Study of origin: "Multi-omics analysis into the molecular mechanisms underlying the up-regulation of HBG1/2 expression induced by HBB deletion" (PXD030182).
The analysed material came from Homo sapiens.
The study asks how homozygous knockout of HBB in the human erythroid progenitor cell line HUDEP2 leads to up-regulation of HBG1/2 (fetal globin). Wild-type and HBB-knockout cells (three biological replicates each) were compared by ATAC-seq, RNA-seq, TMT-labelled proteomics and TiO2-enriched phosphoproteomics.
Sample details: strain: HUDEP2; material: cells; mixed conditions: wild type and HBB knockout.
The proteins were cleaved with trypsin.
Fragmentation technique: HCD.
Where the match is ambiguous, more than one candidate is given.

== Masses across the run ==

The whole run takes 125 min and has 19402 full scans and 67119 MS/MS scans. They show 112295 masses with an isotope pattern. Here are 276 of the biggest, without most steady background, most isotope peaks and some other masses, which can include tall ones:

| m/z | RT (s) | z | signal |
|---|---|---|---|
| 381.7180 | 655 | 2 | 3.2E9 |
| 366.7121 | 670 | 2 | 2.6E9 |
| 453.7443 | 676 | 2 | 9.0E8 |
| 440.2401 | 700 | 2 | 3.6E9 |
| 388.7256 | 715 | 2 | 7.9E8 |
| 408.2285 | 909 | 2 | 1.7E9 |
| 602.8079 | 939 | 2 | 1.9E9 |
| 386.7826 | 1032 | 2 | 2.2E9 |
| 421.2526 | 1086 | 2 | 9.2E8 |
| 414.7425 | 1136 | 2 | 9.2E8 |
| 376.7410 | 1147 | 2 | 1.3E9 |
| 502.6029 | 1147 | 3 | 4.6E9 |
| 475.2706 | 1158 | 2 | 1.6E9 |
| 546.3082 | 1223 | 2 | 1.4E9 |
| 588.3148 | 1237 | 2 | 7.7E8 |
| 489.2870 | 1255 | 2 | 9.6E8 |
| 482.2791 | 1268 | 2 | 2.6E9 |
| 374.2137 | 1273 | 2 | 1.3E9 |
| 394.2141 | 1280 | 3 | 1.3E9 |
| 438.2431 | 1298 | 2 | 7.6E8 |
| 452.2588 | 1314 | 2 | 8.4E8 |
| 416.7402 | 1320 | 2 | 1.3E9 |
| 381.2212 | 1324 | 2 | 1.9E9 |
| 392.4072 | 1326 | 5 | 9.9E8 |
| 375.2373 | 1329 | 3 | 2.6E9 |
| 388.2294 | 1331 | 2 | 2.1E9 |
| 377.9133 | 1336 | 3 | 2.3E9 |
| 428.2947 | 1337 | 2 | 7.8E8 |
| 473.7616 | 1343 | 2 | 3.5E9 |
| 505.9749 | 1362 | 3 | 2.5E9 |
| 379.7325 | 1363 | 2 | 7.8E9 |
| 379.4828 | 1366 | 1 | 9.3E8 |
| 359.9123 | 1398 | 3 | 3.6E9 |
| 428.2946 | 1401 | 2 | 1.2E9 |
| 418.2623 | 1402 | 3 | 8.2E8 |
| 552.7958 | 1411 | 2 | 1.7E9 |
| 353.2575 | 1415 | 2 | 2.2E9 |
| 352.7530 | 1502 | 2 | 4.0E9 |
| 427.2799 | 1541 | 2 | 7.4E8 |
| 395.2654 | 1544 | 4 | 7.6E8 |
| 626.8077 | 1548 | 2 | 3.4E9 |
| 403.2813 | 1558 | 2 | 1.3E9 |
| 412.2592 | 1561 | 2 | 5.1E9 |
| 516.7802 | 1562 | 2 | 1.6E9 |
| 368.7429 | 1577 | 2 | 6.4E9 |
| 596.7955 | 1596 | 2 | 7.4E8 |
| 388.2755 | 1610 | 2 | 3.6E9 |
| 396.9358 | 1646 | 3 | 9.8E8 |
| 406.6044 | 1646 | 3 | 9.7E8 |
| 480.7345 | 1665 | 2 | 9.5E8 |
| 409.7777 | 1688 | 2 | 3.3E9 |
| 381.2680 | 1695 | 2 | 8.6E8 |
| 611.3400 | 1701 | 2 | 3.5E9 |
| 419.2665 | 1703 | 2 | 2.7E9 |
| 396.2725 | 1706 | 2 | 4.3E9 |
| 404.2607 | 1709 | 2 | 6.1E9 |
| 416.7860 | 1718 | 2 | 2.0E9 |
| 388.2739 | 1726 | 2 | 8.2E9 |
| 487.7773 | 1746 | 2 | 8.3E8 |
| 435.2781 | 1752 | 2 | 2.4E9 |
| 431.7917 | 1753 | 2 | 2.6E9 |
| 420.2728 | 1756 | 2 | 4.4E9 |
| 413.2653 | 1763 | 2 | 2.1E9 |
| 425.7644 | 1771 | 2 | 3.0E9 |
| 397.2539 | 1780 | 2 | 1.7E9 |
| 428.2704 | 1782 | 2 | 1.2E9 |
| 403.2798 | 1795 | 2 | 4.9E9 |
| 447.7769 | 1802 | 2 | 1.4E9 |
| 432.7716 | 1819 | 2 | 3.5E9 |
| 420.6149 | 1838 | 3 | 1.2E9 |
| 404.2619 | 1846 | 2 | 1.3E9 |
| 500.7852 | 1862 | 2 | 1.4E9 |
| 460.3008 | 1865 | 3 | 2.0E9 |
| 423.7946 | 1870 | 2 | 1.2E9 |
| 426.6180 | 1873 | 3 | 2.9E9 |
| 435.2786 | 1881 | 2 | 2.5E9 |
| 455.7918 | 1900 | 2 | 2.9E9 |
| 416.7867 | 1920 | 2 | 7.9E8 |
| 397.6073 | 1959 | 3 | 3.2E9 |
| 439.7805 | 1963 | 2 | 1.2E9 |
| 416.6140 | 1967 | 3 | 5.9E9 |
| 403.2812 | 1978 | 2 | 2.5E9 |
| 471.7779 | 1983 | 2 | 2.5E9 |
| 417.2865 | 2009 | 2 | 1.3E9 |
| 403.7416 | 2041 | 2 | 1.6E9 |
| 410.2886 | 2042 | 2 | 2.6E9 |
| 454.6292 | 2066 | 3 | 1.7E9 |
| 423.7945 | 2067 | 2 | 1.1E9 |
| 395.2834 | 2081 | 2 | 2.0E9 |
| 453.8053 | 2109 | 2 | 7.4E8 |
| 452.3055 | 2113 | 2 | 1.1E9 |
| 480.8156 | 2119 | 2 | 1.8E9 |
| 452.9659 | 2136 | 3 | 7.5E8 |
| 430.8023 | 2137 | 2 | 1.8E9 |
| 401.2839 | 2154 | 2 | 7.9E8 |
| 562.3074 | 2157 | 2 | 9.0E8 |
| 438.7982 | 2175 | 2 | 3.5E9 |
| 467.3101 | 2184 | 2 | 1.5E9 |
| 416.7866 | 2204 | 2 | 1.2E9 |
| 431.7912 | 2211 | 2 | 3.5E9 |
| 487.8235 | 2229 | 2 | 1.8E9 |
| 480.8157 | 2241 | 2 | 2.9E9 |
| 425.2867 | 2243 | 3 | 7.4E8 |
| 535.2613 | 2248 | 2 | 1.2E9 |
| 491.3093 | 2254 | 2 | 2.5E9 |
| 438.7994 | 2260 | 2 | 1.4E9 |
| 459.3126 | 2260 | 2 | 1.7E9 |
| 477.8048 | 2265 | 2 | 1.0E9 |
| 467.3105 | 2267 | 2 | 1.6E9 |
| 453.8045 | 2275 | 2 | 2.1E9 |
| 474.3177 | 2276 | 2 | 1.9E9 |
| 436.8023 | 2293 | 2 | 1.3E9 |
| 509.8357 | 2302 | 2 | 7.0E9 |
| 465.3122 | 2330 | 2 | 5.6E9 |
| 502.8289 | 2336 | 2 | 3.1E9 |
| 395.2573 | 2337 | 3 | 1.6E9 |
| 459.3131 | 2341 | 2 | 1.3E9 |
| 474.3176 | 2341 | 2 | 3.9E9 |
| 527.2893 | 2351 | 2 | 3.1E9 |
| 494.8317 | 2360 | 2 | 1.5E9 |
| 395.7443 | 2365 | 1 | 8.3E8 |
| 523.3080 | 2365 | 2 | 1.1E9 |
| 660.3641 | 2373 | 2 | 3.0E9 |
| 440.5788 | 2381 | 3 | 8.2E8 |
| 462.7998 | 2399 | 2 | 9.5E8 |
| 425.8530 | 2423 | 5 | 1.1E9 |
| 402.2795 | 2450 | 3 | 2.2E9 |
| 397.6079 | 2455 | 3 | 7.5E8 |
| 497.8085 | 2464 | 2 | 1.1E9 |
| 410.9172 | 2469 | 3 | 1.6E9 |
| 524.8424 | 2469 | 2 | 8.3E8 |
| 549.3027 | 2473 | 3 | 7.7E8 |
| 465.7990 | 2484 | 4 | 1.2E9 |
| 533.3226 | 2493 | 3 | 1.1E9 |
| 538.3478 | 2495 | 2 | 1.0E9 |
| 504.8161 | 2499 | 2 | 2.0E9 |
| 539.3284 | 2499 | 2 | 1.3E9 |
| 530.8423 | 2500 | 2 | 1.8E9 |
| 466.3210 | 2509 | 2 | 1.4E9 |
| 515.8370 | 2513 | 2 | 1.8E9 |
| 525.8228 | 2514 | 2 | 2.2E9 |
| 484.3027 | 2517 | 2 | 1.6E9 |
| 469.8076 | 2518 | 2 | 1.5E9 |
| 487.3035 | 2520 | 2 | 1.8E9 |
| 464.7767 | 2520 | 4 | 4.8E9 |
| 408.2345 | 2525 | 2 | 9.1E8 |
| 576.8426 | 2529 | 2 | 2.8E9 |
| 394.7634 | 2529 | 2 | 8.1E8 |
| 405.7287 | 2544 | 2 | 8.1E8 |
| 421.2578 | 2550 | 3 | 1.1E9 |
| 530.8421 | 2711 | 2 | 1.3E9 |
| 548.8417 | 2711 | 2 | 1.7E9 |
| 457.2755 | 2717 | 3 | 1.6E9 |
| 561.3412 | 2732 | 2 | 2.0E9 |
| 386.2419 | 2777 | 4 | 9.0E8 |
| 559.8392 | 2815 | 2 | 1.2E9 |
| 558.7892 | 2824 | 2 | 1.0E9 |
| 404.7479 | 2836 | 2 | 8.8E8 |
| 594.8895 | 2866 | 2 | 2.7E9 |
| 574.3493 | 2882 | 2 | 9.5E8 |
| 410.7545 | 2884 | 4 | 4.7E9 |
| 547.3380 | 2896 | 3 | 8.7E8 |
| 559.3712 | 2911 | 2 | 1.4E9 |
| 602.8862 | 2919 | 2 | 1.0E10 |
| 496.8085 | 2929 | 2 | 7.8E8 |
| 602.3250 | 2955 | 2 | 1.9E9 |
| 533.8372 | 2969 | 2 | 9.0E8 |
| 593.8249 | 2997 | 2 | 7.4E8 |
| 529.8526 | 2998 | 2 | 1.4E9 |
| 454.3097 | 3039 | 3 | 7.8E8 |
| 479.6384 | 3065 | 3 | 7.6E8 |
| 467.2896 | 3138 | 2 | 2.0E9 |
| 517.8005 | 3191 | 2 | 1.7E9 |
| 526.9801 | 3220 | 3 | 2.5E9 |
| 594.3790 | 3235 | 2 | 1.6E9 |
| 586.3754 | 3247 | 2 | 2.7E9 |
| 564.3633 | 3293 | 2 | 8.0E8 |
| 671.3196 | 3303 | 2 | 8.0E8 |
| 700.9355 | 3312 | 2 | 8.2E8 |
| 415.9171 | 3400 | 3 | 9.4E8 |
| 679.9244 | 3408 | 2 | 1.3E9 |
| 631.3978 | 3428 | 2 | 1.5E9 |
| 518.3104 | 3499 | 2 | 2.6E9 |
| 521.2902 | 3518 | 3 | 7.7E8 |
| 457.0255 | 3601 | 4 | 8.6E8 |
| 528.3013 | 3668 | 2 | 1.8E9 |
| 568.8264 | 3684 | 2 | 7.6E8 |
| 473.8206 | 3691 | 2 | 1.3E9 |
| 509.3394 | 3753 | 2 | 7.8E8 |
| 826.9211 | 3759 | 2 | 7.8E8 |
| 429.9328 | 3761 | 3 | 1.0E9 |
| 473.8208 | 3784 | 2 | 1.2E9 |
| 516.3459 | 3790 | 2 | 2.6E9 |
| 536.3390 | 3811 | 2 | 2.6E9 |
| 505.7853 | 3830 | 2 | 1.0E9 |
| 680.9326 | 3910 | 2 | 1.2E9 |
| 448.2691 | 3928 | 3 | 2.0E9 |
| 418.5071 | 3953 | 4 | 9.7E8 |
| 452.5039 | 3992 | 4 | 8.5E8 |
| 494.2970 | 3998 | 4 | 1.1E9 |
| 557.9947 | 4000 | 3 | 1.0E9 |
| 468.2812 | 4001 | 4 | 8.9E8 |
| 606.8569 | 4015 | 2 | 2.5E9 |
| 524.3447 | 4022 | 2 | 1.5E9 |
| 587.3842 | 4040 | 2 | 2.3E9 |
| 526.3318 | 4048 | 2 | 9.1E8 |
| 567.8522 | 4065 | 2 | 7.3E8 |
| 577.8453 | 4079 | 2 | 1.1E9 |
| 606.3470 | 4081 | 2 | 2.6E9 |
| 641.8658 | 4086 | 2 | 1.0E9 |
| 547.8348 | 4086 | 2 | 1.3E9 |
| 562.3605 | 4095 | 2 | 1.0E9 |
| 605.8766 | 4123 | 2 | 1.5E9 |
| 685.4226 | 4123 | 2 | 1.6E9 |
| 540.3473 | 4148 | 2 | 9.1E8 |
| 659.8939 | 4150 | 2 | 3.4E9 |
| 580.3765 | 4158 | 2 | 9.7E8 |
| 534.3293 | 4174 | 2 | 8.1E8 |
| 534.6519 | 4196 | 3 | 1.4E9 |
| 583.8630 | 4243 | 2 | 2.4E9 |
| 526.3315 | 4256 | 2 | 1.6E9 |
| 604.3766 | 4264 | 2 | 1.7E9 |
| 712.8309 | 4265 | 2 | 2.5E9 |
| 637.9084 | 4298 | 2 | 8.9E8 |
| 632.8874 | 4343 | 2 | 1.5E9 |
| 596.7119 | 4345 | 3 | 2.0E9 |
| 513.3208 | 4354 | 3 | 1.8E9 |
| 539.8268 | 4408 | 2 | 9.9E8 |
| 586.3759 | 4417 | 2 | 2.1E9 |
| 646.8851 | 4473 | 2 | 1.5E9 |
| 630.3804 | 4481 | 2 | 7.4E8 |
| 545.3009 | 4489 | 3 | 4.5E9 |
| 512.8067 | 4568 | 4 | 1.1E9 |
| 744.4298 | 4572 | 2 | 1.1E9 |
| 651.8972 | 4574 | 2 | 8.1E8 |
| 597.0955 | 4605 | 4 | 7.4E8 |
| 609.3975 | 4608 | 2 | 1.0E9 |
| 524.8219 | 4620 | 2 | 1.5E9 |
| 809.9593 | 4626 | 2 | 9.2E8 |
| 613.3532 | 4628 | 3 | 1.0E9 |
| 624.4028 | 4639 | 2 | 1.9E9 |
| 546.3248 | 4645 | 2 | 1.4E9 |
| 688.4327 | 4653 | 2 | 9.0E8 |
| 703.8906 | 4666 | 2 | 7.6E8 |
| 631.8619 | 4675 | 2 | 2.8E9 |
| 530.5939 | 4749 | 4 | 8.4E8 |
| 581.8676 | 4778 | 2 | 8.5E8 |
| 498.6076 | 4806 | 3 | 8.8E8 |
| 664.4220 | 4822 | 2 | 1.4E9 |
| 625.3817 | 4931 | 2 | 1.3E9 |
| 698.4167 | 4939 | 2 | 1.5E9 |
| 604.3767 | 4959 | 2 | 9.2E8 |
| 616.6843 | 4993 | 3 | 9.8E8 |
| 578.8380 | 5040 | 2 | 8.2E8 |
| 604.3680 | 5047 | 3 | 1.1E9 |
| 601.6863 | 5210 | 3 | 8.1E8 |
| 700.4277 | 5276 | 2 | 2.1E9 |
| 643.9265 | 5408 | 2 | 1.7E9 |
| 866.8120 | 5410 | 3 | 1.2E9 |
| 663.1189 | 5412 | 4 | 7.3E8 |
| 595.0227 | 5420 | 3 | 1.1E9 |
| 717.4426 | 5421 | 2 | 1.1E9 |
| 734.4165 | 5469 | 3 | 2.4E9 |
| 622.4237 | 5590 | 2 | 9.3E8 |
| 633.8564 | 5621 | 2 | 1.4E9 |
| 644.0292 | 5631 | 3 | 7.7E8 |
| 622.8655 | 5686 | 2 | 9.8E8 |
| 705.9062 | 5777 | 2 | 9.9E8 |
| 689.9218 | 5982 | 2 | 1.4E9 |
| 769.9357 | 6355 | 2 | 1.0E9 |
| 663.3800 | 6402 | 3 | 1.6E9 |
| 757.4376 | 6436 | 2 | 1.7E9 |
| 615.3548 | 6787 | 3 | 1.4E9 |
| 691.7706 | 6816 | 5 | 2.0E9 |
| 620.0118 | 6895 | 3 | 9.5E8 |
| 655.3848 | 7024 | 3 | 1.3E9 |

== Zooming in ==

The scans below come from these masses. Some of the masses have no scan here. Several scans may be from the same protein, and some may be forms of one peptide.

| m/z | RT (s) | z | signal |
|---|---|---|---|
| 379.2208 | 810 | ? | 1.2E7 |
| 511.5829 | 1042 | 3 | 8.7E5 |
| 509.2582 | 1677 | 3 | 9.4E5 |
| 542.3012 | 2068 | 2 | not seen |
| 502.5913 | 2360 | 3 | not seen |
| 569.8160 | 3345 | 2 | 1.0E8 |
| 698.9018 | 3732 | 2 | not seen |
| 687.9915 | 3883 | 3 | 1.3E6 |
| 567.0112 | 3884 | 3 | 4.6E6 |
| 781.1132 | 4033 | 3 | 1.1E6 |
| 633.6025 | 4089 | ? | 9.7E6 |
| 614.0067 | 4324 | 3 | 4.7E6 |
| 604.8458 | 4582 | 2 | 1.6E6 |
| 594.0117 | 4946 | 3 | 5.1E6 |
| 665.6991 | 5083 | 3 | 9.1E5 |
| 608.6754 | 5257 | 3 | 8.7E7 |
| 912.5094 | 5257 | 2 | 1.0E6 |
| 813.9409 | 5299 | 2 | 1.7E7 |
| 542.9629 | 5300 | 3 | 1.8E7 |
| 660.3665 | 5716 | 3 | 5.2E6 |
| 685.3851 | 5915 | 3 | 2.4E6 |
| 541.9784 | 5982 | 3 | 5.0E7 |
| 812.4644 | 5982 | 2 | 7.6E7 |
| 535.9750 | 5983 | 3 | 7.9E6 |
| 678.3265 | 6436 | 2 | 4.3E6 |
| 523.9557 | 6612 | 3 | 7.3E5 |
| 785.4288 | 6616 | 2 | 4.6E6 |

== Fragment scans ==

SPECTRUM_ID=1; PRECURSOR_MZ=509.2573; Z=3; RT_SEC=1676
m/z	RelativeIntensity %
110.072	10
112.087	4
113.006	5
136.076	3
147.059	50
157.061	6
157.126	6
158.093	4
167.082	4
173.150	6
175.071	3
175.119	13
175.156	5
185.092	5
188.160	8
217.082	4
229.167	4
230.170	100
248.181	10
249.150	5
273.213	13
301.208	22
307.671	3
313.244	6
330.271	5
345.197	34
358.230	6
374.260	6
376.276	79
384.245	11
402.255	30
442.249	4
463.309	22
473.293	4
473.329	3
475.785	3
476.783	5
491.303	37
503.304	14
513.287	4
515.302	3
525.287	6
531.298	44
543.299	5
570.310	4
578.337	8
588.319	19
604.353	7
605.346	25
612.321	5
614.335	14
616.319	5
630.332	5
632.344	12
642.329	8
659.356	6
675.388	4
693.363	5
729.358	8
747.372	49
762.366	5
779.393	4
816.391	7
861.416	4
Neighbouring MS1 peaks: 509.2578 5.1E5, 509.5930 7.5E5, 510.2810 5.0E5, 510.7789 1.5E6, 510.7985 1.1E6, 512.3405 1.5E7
Sequences that fit:
* [+229.1629]-ATETDC[+71.0371]NDK[+229.1629] (90%)
Source protein: HMG box transcription factor BBX (BBX, Q8WY36)
Fragment assignments:
mz,ion
230.170,intact tag
376.276,y1
747.372,b5
531.298,b3
491.303,y2
402.255,b2
605.346,y3
301.208,b1
588.319,y3-NH3
614.335,b4-H2O
503.304,a3
273.213,a1
632.344,b4
384.245,b2-H2O
729.358,b5-H2O
604.353,a4
374.260,a2
762.366,y4-NH3
217.082,internal TD
473.293,y2-H2O
779.393,y4
513.287,b3-H2O

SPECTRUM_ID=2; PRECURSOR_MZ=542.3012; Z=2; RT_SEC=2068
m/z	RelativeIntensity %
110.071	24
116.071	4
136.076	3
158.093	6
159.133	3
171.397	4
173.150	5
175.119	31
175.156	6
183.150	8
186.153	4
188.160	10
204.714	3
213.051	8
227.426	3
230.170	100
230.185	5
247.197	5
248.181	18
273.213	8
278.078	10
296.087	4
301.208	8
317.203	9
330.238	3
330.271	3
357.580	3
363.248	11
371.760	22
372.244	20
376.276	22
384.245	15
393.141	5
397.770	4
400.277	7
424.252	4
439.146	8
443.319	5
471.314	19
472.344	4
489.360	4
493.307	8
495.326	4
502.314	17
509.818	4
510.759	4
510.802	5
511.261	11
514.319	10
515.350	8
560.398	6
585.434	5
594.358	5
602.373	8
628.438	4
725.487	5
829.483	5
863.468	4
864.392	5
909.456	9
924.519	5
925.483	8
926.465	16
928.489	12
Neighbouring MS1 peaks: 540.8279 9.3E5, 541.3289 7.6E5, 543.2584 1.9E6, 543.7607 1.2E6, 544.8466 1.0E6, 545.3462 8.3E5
Sequences that fit: not identified

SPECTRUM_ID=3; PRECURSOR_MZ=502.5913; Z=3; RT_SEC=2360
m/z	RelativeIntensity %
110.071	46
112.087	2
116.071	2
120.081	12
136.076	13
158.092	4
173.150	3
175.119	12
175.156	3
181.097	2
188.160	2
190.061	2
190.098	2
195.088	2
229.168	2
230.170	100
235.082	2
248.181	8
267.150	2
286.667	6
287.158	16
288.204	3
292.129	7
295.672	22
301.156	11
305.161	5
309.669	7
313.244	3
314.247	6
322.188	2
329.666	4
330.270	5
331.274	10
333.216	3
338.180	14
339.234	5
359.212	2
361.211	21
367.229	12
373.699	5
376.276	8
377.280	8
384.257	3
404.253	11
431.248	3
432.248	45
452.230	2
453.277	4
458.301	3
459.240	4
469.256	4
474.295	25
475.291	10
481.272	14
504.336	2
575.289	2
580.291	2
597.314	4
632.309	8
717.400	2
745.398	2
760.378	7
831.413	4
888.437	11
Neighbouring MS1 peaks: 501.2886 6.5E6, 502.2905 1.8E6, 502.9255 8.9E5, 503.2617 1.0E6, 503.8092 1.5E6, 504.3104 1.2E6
Sequences that fit:
* [TMT6plex]-HNHGAYQFFR (99%)
Source protein: N-alpha-acetyltransferase 40 (NAA40, Q86UY6)
Fragment assignments:
mz,ion
230.170,intact tag
110.071,imm H
338.180,b4^2
481.272,b2
136.076,imm Y
120.081,imm F
367.229,b1
175.119,y1
301.156,b3-NH3^2
888.437,y7
309.669,b3^2
760.378,y5
292.129,internal GAY
373.699,b5^2
305.161,y2-NH3
339.234,a1
453.277,a2
831.413,y6
329.666,b4-NH3^2
158.092,y1-NH3
597.314,y4
469.256,y3
580.291,y4-NH3
452.230,y3-NH3
112.087,imm R-NH3
322.188,y2

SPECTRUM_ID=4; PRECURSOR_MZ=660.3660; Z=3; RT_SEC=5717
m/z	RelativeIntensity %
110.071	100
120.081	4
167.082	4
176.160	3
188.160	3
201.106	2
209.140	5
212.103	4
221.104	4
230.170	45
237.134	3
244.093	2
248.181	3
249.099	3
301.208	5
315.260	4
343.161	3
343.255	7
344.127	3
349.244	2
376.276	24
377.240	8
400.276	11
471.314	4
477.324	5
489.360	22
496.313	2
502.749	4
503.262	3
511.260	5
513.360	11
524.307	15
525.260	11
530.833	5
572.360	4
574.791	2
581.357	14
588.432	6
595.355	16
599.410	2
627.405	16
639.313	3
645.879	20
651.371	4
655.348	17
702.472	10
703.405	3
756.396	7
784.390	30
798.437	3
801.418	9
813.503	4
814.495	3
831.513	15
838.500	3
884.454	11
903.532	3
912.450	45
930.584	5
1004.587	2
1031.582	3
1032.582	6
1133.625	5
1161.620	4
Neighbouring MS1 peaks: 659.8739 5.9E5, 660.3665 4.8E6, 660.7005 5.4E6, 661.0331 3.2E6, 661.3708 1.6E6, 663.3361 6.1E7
Sequences that fit:
* [TMT6plex]-FFMEQHVENVLK[TMT6plex] (50%)
* [TMT6plex]-FFMEQHVENVIK[TMT6plex] (50%)
Source protein: Serine/threonine-protein kinase LATS1 (LATS1, O95835) (or a close relative)
Fragment assignments, assuming the first:
mz,ion
110.071,imm H
912.450,b5
230.170,intact tag
784.390,b4
376.276,y1
489.360,y2
655.348,b3
524.307,b2
831.513,y5
525.260,b6^2
884.454,a5
702.472,y4
377.240,b1
756.396,a4
588.432,y3
930.584,y6
209.140,internal HV-CO
120.081,imm F
813.503,y5-H2O
343.161,internal VEN
639.313,b8^2
237.134,internal HV
814.495,y5-NH3
574.791,b7^2
349.244,a1
496.313,a2
244.093,internal EN

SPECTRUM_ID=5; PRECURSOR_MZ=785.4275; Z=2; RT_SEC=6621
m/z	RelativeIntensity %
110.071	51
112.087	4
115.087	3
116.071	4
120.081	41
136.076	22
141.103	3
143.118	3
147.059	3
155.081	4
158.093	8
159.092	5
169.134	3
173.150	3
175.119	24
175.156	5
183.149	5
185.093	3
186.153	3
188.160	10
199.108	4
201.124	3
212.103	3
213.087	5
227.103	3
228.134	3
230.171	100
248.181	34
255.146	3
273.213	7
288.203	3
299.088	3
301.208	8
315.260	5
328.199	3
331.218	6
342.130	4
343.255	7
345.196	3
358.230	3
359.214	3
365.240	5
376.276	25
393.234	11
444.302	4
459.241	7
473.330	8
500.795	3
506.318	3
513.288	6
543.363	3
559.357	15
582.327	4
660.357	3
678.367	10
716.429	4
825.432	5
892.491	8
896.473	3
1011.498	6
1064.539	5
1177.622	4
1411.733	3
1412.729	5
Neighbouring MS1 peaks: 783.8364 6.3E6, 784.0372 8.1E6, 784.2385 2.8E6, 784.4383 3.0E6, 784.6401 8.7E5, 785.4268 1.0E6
Sequences that fit:
* [TMT6plex]-YLGDFADTLGLR (99%)
Source protein: FAD-dependent oxidoreductase domain-containing protein 2 (FOXRED2, Q8IWF2)
Fragment assignments:
mz,ion
230.171,intact tag
120.081,imm F
175.119,y1
136.076,imm Y
559.357,y5
393.234,b1
678.367,b4
892.491,y8
158.093,y1-NH3
1011.498,b7
825.432,b5
365.240,a1
1064.539,y10
112.087,imm R-NH3
1177.622,y11
660.357,b4-H2O
896.473,b6
328.199,y3-NH3
506.318,b2
288.203,y2

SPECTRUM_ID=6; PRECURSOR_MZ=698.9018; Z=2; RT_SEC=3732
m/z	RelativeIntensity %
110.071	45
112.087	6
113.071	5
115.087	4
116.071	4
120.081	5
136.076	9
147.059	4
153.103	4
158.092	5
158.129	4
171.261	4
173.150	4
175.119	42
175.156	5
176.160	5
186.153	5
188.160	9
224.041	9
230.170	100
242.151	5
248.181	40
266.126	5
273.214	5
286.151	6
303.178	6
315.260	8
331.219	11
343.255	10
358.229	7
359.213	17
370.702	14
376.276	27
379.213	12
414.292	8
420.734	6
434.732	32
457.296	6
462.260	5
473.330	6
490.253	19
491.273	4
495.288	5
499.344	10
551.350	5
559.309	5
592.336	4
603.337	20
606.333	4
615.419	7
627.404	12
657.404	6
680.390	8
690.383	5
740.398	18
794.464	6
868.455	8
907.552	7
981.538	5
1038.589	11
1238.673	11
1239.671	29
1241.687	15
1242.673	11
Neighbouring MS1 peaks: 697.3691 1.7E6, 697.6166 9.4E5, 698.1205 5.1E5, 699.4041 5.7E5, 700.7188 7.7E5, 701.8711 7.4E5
Sequences that fit:
* [TMT6plex]-EMLHQIIQR (99%)
Source protein: Tumor necrosis factor alpha-induced protein 8 (TNFAIP8, O95379)
Fragment assignments:
mz,ion
230.170,intact tag
110.071,imm H
175.119,y1
434.732,b5^2
603.337,b3
490.253,b2
740.398,b4
359.213,b1
370.702,b4^2
1038.589,y8
331.219,a1
868.455,b5
907.552,y7
112.087,imm R-NH3
794.464,y6
303.178,y2
657.404,y5
286.151,y2-NH3
462.260,a2
981.538,b6
690.383,precursor-NH3^2
158.092,y1-NH3
491.273,b6^2

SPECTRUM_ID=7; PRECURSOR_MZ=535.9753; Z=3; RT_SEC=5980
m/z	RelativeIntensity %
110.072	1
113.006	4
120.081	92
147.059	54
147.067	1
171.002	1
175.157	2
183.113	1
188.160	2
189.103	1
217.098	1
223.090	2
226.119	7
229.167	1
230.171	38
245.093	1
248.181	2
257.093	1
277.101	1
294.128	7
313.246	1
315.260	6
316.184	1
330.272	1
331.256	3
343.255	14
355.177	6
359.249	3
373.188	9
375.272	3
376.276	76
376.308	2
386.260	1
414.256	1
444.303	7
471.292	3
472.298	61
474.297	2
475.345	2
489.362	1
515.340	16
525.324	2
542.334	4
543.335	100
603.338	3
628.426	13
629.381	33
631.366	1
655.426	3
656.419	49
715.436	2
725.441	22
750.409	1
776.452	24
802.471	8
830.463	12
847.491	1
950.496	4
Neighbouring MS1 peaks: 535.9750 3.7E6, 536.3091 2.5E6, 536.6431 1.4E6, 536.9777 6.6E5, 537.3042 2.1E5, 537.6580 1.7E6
Sequences that fit:
* [+229.1629]-LEALC[+71.0371]FD[-18.0106]GVK[+229.1629] (40%)
Source protein: Eukaryotic translation initiation factor 1A, Y-chromosomal (EIF1AY, O14602), if the peptide is right
Fragment assignments:
mz,ion
543.335,b3
120.081,imm F
376.276,y1
472.298,b2
656.419,b4
230.171,intact tag
629.381,y4
776.452,y5
515.340,a3
343.255,b1
628.426,a4
830.463,b5
802.471,a5
444.303,a2
315.260,a1
950.496,y6
359.249,y1-NH3
525.324,b3-H2O
475.345,y2
245.093,internal FD[-18.0106]
217.098,internal FD[-18.0106]-CO

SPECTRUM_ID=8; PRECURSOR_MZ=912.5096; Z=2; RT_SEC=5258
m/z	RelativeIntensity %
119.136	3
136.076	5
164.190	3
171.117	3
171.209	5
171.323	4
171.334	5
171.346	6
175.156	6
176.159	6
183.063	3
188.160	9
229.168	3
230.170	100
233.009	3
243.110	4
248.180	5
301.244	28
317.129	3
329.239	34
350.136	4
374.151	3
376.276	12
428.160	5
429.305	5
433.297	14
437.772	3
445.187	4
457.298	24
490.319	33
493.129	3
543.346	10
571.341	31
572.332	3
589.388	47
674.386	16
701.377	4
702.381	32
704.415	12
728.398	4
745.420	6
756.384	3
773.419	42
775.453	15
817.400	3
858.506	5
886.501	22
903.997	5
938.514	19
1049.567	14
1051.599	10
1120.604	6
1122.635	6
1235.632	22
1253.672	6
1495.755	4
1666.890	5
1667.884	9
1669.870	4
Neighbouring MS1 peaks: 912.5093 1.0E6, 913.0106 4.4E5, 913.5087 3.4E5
Sequences that fit:
* [TMT6plex]-VQNMALYADVGGK[TMT6plex] (99%)
Source protein: Translocon-associated protein subunit delta (SSR4, P51571)
Fragment assignments:
mz,ion
230.170,intact tag
589.388,y4
773.419,b5
329.239,b1
490.319,y3
702.381,b4
571.341,b3
301.244,a1
457.298,b2
886.501,b6
1235.632,b9
938.514,y7
674.386,a4
775.453,y6
433.297,y2
1049.567,b7
704.415,y5
376.276,y1
543.346,a3
1051.599,y8
1253.672,y10
745.420,a5
1122.635,y9
1120.604,b8
903.997,precursor-NH3^2
136.076,imm Y
429.305,a2
858.506,a6
350.136,internal YAD
445.187,internal QNMA
243.110,internal QN
374.151,internal QNM
756.384,b5-NH3
317.129,internal NMA

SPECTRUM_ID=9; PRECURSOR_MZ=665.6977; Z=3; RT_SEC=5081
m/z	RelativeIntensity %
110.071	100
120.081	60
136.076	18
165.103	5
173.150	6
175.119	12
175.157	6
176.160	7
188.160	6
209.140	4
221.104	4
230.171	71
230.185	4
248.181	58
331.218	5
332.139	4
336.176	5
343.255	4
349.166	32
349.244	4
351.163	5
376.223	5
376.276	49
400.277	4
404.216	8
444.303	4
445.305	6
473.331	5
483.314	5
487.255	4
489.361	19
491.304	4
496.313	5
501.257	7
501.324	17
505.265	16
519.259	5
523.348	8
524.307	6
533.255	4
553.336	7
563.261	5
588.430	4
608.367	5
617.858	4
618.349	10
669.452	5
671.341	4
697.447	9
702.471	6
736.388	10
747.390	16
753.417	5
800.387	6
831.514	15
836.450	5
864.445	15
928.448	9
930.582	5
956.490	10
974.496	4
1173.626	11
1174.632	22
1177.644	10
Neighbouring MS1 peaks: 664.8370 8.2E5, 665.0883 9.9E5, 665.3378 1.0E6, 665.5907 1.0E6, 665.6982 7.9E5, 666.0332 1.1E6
Sequences that fit:
* [TMT6plex]-FFM[Oxidation]EQHVENVLK[TMT6plex] (50%)
* [TMT6plex]-FFM[Oxidation]EQHVENVIK[TMT6plex] (50%)
Source protein: Serine/threonine-protein kinase LATS1 (LATS1, O95835) (or a close relative)
Fragment assignments, assuming the first:
mz,ion
110.071,imm H
230.171,intact tag
120.081,imm F
376.276,y1
489.361,y2
831.514,y5
864.445,b5-CH4SO
736.388,y10^2
928.448,b5
524.307,b2
702.471,y4
800.387,b4
496.313,a2
930.582,y6
349.244,a1
588.430,y3
671.341,b3
533.255,b6^2

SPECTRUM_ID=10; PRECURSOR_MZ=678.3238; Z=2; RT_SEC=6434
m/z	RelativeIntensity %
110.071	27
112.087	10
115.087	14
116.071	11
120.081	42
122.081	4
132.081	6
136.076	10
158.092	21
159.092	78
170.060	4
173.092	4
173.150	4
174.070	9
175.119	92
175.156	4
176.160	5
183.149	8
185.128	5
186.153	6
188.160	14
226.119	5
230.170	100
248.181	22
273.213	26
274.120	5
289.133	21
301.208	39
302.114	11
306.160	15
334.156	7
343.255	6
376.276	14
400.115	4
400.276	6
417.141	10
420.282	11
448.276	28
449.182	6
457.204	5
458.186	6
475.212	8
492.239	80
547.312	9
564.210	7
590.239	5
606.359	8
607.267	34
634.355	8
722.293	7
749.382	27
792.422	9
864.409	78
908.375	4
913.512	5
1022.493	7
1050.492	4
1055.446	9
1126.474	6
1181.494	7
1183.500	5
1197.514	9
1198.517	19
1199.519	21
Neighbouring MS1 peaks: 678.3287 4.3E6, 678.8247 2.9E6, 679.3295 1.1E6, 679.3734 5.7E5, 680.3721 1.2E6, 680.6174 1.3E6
Sequences that fit:
* [TMT6plex]-AFWDDWMR (99%)
Source protein: Alpha-1,3-mannosyl-glycoprotein 2-beta-N-acetylglucosaminyltransferase (MGAT1, P26572)
Fragment assignments:
mz,ion
230.170,intact tag
175.119,y1
492.239,y3
864.409,b5
159.092,imm W
120.081,imm F
301.208,b1
607.267,y4
448.276,b2
749.382,b4
273.213,a1
158.092,y1-NH3
289.133,y2-NH3
306.160,y2
302.114,internal WD
420.282,a2
112.087,imm R-NH3
417.141,internal WDD
1055.446,y7
634.355,b3
475.212,y3-NH3
606.359,a3
722.293,y5
1022.493,a6
334.156,internal FW
564.210,internal FWDD
449.182,internal FWD
274.120,internal WD-CO
590.239,y4-NH3
908.375,y6
1050.492,b6

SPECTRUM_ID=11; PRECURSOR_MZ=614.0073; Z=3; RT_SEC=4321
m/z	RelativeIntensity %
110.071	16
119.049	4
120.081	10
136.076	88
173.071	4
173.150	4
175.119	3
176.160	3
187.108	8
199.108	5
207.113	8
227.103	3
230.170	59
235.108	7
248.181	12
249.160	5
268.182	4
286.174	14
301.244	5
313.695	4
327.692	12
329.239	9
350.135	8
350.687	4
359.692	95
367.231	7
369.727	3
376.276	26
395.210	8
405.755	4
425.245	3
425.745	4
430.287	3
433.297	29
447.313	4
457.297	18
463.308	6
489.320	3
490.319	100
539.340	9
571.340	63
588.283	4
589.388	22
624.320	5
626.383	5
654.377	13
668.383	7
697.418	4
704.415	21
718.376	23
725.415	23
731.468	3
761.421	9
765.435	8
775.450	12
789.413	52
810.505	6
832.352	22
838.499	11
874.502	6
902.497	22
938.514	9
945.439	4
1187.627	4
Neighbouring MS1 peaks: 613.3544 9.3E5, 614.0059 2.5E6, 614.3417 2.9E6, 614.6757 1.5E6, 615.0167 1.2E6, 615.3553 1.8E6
Relative to scan 8, the neutral mass is about 16.00 Da heavier. Shared peaks include scan 8's b3, y1, y2, y3, y4, y5, y6 and y7. Shifted by that mass: that scan's b4 to 718.376, b5 to 789.413, b6 to 902.497.
Sequences that fit:
* [TMT6plex]-VQNM[Oxidation]ALYADVGGK[TMT6plex] (99%)
Source protein: Translocon-associated protein subunit delta (SSR4, P51571)
Fragment assignments:
mz,ion
490.319,y3
136.076,imm Y
571.340,b3
230.170,intact tag
789.413,b5
433.297,y2
376.276,y1
718.376,b4
725.415,b5-CH4SO
902.497,b6
589.388,y4
704.415,y5
457.297,b2
654.377,b4-CH4SO
775.450,y6
838.499,b6-CH4SO
329.239,b1
761.421,a5
938.514,y7
207.113,internal YA-CO
350.135,internal YAD
235.108,internal YA
874.502,a6
301.244,a1
1187.627,b9-CH4SO

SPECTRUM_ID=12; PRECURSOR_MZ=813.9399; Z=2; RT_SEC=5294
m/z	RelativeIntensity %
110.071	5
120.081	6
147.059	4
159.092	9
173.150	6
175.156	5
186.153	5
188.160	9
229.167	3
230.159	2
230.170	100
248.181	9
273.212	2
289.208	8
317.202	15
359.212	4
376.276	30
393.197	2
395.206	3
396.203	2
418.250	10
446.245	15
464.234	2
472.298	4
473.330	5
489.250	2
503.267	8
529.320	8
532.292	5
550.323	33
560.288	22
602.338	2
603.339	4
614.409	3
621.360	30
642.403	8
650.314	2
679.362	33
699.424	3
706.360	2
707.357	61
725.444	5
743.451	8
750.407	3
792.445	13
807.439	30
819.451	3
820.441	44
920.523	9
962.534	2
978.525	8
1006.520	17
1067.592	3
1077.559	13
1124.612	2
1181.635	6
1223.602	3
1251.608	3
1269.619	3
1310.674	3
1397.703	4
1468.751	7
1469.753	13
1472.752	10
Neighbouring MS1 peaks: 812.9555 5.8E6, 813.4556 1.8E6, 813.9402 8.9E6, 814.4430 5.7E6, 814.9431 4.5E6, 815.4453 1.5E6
Sequences that fit:
* [+229.1629]-SEGGFIWAC[+71.0371]K[+229.1629] (90%)
Source protein: Isocitrate dehydrogenase [NADP] cytoplasmic (IDH1, O75874)
Fragment assignments:
mz,ion
230.170,intact tag
707.357,b5
820.441,b6
550.323,y2
679.362,a5
621.360,y3
376.276,y1
807.439,y4
560.288,b4
1006.520,b7
317.202,b1
446.245,b2
1077.559,b8
792.445,a6
418.250,a2
920.523,y5
159.092,imm W
978.525,a7
289.208,a1
503.267,b3
120.081,imm F
1181.635,y8
532.292,a4
1251.608,b9
1310.674,y9
1067.592,y6
1223.602,a9
1124.612,y7

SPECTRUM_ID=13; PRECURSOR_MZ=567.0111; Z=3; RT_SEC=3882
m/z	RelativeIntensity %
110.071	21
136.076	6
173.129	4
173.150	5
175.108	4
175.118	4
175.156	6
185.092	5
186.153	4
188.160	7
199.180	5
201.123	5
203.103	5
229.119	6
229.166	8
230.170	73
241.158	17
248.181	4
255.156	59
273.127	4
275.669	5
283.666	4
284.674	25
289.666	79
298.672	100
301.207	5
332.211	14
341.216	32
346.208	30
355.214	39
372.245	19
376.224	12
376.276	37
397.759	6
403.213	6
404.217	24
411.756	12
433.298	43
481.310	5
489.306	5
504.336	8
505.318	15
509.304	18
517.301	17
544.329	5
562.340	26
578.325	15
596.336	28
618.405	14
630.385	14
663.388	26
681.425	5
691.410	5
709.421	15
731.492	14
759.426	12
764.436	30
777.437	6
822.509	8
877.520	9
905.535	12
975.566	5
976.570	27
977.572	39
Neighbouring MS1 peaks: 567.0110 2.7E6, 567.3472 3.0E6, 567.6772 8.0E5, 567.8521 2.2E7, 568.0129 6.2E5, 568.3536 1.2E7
Sequences that fit:
* [TMT6plex]-AAHSLLITTEGK[TMT6plex] (99%)
Source protein: Protein RCC2 (RCC2, Q9P258)
Fragment assignments:
mz,ion
298.672,b4^2
289.666,b4-H2O^2
230.170,intact tag
255.156,b3^2
433.298,y2
355.214,b5^2
376.276,y1
764.436,y5
346.208,b5-H2O^2
596.336,b4
562.340,y3
663.388,y4
110.071,imm H
372.245,b2
509.304,b3
709.421,b5
578.325,b4-H2O
411.756,b6^2
877.520,y6
822.509,b6
185.092,internal TT-H2O
203.103,internal TT
201.123,internal SL
544.329,y3-H2O
481.310,a3
681.425,a5
691.410,b5-H2O
301.207,b1
173.129,internal SL-CO
175.108,internal TT-CO

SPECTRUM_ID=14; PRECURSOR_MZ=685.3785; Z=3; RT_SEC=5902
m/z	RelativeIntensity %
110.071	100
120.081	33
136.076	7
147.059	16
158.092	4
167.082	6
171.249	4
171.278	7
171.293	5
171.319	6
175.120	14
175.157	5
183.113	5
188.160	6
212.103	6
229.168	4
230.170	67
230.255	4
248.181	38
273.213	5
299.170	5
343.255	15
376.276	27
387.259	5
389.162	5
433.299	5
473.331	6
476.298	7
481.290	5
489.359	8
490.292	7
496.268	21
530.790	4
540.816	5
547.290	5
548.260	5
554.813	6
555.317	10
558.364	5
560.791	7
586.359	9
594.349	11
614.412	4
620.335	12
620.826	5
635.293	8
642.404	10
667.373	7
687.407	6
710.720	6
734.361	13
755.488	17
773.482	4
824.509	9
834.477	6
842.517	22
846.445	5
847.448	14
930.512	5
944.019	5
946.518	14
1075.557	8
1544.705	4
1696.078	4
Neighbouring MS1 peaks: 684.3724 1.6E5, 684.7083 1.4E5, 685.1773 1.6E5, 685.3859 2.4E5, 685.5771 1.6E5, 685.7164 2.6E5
Sequences that fit:
* [+229.1629]-LIEGLSHEVIVSAAC[+71.0371]GR (90%)
Source protein: Protein RCC2 (RCC2, Q9P258)
Fragment assignments:
mz,ion
110.071,imm H
230.170,intact tag
842.517,b6
755.488,b5
343.255,b1
946.518,y9
175.120,y1
847.448,y8
734.361,y7
642.404,b4
824.509,b6-H2O
635.293,y6
1075.557,y10
490.292,b7^2
554.813,b8^2
389.162,y3-NH3
548.260,y5
481.290,b7-H2O^2
158.092,y1-NH3
614.412,a4

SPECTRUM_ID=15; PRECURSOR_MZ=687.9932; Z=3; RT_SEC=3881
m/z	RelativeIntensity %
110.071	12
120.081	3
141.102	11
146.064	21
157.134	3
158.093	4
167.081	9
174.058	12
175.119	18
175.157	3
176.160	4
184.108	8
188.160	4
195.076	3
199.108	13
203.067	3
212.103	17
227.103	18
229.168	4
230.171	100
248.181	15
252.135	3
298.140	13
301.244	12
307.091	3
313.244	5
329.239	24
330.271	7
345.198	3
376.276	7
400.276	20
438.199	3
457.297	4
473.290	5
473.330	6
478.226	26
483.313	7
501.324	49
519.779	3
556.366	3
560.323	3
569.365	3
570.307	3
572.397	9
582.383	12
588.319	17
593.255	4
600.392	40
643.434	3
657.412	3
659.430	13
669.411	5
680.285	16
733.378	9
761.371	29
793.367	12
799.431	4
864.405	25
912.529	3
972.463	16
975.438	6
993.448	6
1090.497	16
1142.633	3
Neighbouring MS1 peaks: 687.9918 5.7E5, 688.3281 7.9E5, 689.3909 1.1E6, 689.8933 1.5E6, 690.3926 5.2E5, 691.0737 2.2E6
Sequences that fit:
* [Acetyl]-MDDK[TMT6plex]PNPEALSDSSER (99%)
Source protein: Manganese-dependent ADP-ribose/CDP-alcohol diphosphatase (ADPRM, Q3LIE5)
Fragment assignments:
mz,ion
230.171,intact tag
761.371,b4
478.226,y4
864.405,y8
146.064,a1
175.119,y1
588.319,internal DDK[TMT6plex]
972.463,b6
680.285,y6
1090.497,y10
298.140,internal PEA
793.367,y7
174.058,b1
733.378,a4
975.438,y9-H2O
993.448,y9
593.255,y5
158.093,y1-NH3
438.199,internal PNPE

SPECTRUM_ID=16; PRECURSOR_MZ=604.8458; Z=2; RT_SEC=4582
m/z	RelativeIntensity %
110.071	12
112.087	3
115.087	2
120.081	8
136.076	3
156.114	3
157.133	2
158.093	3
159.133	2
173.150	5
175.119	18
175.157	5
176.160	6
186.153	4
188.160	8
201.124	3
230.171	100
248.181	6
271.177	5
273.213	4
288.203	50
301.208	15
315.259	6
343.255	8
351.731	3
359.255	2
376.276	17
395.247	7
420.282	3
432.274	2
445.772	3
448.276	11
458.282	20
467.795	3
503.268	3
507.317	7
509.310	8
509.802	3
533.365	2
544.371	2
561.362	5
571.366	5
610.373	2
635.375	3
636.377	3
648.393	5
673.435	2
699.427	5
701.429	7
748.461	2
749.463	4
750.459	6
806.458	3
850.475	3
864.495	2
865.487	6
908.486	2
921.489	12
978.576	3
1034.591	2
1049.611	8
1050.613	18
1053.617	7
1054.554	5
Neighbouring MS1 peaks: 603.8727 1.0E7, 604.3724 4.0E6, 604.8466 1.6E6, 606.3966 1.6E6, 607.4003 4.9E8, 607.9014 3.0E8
Sequences that fit:
* [TMT6plex]-AFLSASDLR (99%)
Source protein: Zinc finger protein 668 (ZNF668, Q96K58)
Fragment assignments:
mz,ion
230.171,intact tag
288.203,y2
175.119,y1
301.208,b1
921.489,b7
448.276,b2
120.081,imm F
561.362,b3
271.177,y2-NH3
648.393,b4
273.213,a1
158.093,y1-NH3
420.282,a2
112.087,imm R-NH3
806.458,b6
908.486,y8
533.365,a3

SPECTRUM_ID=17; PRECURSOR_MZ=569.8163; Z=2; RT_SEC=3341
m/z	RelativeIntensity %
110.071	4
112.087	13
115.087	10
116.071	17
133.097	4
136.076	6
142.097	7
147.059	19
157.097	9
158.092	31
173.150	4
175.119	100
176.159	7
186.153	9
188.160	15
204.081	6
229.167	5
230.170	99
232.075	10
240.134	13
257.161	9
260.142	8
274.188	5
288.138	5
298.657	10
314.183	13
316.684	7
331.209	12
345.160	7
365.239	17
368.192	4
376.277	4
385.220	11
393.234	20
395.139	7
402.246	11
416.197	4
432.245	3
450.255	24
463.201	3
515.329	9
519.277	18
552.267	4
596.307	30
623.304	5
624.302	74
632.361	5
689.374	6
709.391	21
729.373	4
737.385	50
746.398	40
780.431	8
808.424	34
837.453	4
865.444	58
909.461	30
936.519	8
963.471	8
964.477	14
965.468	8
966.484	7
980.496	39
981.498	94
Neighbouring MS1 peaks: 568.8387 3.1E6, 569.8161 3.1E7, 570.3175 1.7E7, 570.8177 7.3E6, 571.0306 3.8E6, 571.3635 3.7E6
Sequences that fit:
* [+229.1629]-YGC[+71.0371]LAGVR (90%)
Source protein: Protein RCC2 (RCC2, Q9P258)
Fragment assignments:
mz,ion
175.119,y1
230.170,intact tag
624.302,b3
865.444,b6
737.385,b4
746.398,y7
808.424,b5
158.092,y1-NH3
596.307,a3
450.255,b2
709.391,a4
393.234,b1
365.239,a1
314.183,y3-NH3
112.087,imm R-NH3
331.209,y3
402.246,y4
385.220,y4-NH3
232.075,internal GC[+71.0371]
157.097,internal GV
515.329,y5
257.161,y2-NH3
260.142,internal C[+71.0371]L-CO
780.431,a5
345.160,internal GC[+71.0371]L
689.374,y6
136.076,imm Y
204.081,internal GC[+71.0371]-CO
288.138,internal C[+71.0371]L
274.188,y2
416.197,internal GC[+71.0371]LA
837.453,a6
729.373,y7-NH3
432.245,b2-H2O

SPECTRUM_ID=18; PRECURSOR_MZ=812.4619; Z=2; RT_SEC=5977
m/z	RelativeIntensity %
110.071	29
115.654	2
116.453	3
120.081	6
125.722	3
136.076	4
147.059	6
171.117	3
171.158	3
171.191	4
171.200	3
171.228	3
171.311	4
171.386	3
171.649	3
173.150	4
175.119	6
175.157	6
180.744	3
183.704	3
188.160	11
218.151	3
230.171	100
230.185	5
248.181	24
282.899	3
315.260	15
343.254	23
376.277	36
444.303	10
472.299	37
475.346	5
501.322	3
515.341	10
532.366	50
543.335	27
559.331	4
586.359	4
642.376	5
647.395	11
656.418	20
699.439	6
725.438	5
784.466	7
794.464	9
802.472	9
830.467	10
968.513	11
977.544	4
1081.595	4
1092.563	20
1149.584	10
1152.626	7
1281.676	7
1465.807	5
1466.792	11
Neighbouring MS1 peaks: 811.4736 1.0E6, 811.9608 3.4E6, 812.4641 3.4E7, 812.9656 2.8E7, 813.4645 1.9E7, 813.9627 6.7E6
Sequences that fit:
* [+229.1629]-LEALC[+71.0371]FDGVK[+229.1629] (90%)
Source protein: Eukaryotic translation initiation factor 1A, Y-chromosomal (EIF1AY, O14602)
Fragment assignments:
mz,ion
230.171,intact tag
532.366,y3
472.299,b2
376.277,y1
543.335,b3
343.254,b1
656.418,b4
1092.563,b7
315.260,a1
968.513,y6
647.395,y4
444.303,a2
515.341,a3
1149.584,b8
830.467,b5
794.464,y5
802.472,a5
1281.676,y9
1152.626,y8
120.081,imm F
475.346,y2
977.544,b6
1081.595,y7

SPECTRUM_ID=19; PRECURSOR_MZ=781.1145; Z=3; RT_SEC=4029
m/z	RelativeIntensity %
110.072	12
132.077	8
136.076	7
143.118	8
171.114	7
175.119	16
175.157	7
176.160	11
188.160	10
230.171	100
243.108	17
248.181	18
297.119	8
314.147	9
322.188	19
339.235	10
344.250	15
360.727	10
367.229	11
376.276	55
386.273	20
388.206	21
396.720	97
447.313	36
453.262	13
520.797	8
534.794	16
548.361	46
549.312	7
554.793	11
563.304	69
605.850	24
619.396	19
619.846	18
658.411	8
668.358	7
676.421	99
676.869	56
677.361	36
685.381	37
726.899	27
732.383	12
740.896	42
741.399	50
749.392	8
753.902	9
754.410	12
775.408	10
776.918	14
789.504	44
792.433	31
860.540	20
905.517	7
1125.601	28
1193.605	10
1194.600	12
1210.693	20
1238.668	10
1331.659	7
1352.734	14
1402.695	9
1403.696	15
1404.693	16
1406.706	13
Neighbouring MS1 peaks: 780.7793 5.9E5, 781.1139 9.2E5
Sequences that fit:
* [TMT6plex]-RPHGDIYGINQALGATAK[TMT6plex] as its M+1 isotope (98%)
Source protein: Diacylglycerol kinase alpha (DGKA, P23743)
Fragment assignments:
mz,ion
230.171,intact tag
676.421,y5
396.720,b5^2
563.304,b8^2
676.869,b10^2
376.276,y1
741.399,b11^2 iso1
548.361,y3
789.504,y6
740.896,b11^2
447.313,y2
792.433,b5
1125.601,b8
388.206,b5-NH3^2
386.273,b1
860.540,y7
619.396,y4
619.846,b9^2
243.108,internal NQ
534.794,b7^2
1352.734,b10
453.262,b6^2
110.072,imm H
732.383,b11-NH3^2
554.793,b8-NH3^2
775.408,b5-NH3
314.147,internal NQA
658.411,y5-H2O
143.118,internal GI-CO
668.358,b10-NH3^2
171.114,internal GI
136.076,imm Y
905.517,b6

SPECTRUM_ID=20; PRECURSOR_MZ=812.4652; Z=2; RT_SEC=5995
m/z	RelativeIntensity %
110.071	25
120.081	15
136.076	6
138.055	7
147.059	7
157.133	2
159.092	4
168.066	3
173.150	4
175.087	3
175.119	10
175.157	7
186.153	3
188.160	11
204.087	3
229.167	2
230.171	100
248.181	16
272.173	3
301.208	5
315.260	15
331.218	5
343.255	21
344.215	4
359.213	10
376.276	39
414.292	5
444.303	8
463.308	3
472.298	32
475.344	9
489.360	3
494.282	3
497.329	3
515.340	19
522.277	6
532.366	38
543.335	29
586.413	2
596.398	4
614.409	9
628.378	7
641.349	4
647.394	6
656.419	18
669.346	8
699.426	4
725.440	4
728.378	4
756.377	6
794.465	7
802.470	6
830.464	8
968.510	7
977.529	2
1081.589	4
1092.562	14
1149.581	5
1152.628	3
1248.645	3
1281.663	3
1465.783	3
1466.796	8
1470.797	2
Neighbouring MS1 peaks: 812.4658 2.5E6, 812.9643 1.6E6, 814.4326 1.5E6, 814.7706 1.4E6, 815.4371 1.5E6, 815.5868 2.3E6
The same precursor as scan 18 and at about the same time. The peaks in common include that scan's y2, y3, y4, y5, y6, y7, y8 and y9.
Sequences that fit:
* [+229.1629]-LEALC[+71.0371]FDGVK[+229.1629] (90%)
Source protein: Eukaryotic translation initiation factor 1A, Y-chromosomal (EIF1AY, O14602)
Fragment assignments:
mz,ion
230.171,intact tag
376.276,y1
532.366,y3
472.298,b2
543.335,b3
343.255,b1
515.340,a3
656.419,b4
120.081,imm F
315.260,a1
1092.562,b7
475.344,y2
830.464,b5
444.303,a2
968.510,y6
794.465,y5
647.394,y4
802.470,a5
1149.581,b8
1081.589,y7
1281.663,y9
1248.645,b9
1152.628,y8
977.529,b6

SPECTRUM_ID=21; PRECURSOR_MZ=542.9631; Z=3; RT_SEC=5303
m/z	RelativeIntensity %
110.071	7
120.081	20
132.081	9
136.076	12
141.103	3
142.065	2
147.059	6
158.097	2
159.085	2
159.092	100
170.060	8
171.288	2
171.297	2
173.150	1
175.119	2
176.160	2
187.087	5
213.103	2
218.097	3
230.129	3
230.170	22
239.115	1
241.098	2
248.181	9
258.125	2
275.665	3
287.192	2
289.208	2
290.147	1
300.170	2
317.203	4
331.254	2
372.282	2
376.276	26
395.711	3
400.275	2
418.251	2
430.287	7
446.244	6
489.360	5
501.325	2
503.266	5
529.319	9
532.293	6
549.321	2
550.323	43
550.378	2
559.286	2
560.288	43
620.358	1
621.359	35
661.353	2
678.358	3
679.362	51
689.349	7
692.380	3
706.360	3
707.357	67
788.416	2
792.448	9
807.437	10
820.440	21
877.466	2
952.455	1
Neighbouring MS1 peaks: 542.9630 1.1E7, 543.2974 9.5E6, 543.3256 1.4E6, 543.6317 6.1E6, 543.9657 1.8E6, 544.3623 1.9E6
Same neutral mass as scan 12, in a different charge state and at about the same time. Recurring here: that scan's b3, b4, b5, b6, y1, y2, y3 and y4.
Sequences that fit:
* [+229.1629]-SEGGFIWAC[+71.0371]K[+229.1629] (90%)
Source protein: Isocitrate dehydrogenase [NADP] cytoplasmic (IDH1, O75874)
Fragment assignments:
mz,ion
159.092,imm W
707.357,b5
679.362,a5
550.323,y2
560.288,b4
621.359,y3
376.276,y1
230.170,intact tag
820.440,b6
120.081,imm F
807.437,y4
792.448,a6
689.349,b5-H2O
532.293,a4
446.244,b2
503.266,b3
317.203,b1
230.129,internal WA-CO
275.665,y2^2
395.711,y4-NH3^2
418.251,a2
289.208,a1
300.170,internal IW
258.125,internal WA

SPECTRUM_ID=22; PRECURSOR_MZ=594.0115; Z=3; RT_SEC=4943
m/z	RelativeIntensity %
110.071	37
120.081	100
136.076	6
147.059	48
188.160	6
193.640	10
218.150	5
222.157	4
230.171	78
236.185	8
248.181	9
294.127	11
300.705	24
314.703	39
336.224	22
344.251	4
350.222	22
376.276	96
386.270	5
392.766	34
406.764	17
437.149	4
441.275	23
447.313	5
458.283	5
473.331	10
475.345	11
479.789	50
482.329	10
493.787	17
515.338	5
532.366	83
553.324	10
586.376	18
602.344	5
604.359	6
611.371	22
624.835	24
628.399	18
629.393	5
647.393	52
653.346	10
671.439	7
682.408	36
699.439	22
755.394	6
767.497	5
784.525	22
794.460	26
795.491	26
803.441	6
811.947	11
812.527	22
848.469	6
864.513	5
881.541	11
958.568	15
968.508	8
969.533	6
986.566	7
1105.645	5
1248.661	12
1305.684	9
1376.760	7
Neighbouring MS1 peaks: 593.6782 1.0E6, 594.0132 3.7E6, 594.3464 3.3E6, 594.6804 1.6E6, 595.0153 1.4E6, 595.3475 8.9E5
Compared with scan 20, this peptide measures about 156.10 Da heavier. The peaks in common include scan 20's y1, y2, y3, y4, y5 and y6. Moved by the same mass: scan 20's b2 to 628.399 (b3 here), b3 to 699.439 (b4 here), b4 to 812.527 (b5 here), b5 to 986.566 (b6 here), b7 to 1248.661 (b8 here).
Sequences that fit:
* [+229.1629]-RLEALC[+71.0371]FDGVK[+229.1629] (90%)
Source protein: Eukaryotic translation initiation factor 1A, Y-chromosomal (EIF1AY, O14602)
Fragment assignments:
mz,ion
120.081,imm F
376.276,y1
532.366,y3
230.171,intact tag
647.393,y4
314.703,b3^2
682.408,b4-NH3
795.491,b5-NH3
794.460,y5
624.835,b8^2
611.371,b3-NH3
784.525,a5
812.527,b5
699.439,b4
350.222,b4^2
628.399,b3
493.787,b6^2
406.764,b5^2
958.568,a6
1248.661,b8
475.345,y2
193.640,b1^2
482.329,b2-NH3
653.346,b9^2
1305.684,b9
968.508,y6
986.566,b6
671.439,a4
969.533,b6-NH3
515.338,y3-NH3
386.270,b1
437.149,internal C[+71.0371]FD

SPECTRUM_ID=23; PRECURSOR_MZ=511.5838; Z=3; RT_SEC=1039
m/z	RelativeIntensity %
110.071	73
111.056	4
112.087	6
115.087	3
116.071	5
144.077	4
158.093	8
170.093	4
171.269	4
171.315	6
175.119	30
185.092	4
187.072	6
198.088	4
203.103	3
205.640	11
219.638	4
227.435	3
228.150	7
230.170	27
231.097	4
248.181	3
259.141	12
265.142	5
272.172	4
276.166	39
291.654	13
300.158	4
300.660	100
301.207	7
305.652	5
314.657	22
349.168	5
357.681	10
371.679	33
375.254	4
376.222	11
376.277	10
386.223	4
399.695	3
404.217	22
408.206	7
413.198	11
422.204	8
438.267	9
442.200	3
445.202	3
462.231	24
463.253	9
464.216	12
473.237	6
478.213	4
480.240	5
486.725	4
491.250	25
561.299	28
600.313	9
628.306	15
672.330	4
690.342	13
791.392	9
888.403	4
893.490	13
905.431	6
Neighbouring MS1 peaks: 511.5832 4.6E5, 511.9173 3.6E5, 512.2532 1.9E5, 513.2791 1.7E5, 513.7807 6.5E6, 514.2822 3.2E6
Sequences that fit:
* [+229.1629]-C[+71.0371]SHNTEVGETR (90%)
Source protein: HMG box transcription factor BBX (BBX, Q8WY36)
Fragment assignments:
mz,ion
110.071,imm H
276.166,y2
371.679,b4^2
175.119,y1
561.299,y5
230.170,intact tag
491.250,b2
462.231,y4
404.217,b1
314.657,b3^2
628.306,b3
690.342,y6
259.141,y2-NH3
413.198,b5-H2O^2
376.222,a1
791.392,y7
463.253,a2
600.313,a3
158.093,y1-NH3
422.204,b5^2
112.087,imm R-NH3
187.072,internal GE
473.237,b2-H2O
905.431,y8
305.652,b3-H2O^2
888.403,y8-NH3
672.330,y6-H2O
231.097,internal TE
486.725,b6^2
478.213,b6-NH3^2
445.202,y4-NH3
203.103,internal TE-CO

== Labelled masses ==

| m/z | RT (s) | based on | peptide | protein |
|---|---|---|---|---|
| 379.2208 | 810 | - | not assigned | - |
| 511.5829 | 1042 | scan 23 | [+229.1629]-C[+71.0371]SHNTEVGETR | BBX |
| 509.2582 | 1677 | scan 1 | [+229.1629]-ATETDC[+71.0371]NDK[+229.1629] | BBX |
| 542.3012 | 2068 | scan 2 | not assigned | - |
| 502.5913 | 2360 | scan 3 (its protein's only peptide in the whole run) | [TMT6plex]-HNHGAYQFFR | NAA40 (rests on one peptide) |
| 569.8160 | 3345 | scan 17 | [+229.1629]-YGC[+71.0371]LAGVR | RCC2 |
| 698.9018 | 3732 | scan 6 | [TMT6plex]-EMLHQIIQR | TNFAIP8 |
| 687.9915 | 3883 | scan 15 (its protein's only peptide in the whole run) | [Acetyl]-MDDK[TMT6plex]PNPEALSDSSER | ADPRM (rests on one peptide) |
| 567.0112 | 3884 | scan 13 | [TMT6plex]-AAHSLLITTEGK[TMT6plex] | RCC2 |
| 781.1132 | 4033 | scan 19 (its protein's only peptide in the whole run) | [TMT6plex]-RPHGDIYGINQALGATAK[TMT6plex] as its M+1 isotope | DGKA (rests on one peptide) |
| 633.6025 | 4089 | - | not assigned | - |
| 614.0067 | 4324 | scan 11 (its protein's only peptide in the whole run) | [TMT6plex]-VQNM[Oxidation]ALYADVGGK[TMT6plex] | SSR4 (rests on one peptide) |
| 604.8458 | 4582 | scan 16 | [TMT6plex]-AFLSASDLR | ZNF668 |
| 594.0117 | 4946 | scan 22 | [+229.1629]-RLEALC[+71.0371]FDGVK[+229.1629] | EIF1AY |
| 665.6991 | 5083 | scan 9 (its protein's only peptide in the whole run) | [TMT6plex]-FFM[Oxidation]EQHVENVLK[TMT6plex] (I or L uncertain) | LATS1 (or a close relative) (rests on one peptide) |
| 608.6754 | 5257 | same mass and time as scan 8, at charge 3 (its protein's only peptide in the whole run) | [TMT6plex]-VQNMALYADVGGK[TMT6plex] | SSR4 (rests on one peptide) |
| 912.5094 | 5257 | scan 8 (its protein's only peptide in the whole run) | [TMT6plex]-VQNMALYADVGGK[TMT6plex] | SSR4 (rests on one peptide) |
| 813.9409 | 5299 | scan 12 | [+229.1629]-SEGGFIWAC[+71.0371]K[+229.1629] | IDH1 |
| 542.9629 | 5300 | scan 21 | [+229.1629]-SEGGFIWAC[+71.0371]K[+229.1629] | IDH1 |
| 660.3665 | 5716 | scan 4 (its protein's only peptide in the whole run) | [TMT6plex]-FFMEQHVENVLK[TMT6plex] (I or L uncertain) | LATS1 (or a close relative) (rests on one peptide) |
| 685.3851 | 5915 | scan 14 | [+229.1629]-LIEGLSHEVIVSAAC[+71.0371]GR | RCC2 |
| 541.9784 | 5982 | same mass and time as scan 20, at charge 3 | [+229.1629]-LEALC[+71.0371]FDGVK[+229.1629] | EIF1AY |
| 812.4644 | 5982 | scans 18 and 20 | [+229.1629]-LEALC[+71.0371]FDGVK[+229.1629] | EIF1AY |
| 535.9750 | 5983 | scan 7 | [+229.1629]-LEALC[+71.0371]FD[-18.0106]GVK[+229.1629] (only a guess) | EIF1AY, if the peptide is right |
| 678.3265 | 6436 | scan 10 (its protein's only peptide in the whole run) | [TMT6plex]-AFWDDWMR | MGAT1 (rests on one peptide) |
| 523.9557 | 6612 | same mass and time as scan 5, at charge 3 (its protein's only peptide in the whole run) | [TMT6plex]-YLGDFADTLGLR | FOXRED2 (rests on one peptide) |
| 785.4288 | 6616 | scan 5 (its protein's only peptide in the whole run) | [TMT6plex]-YLGDFADTLGLR | FOXRED2 (rests on one peptide) |

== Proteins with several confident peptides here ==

- Scans 1 and 23: 2 peptides of HMG box transcription factor BBX (BBX, Q8WY36). These scans cover residues 865-884 of its 941 residues.
- Scans 13, 14 and 17: 3 peptides of Protein RCC2 (RCC2, Q9P258). These scans cover residues 142-149, 159-170 and 195-211 of its 522 residues.
- Scans 18, 20 and 22: 2 peptides of Eukaryotic translation initiation factor 1A, Y-chromosomal (EIF1AY, O14602). These scans cover residues 46-56 of its 144 residues. Scan 7 may belong here too.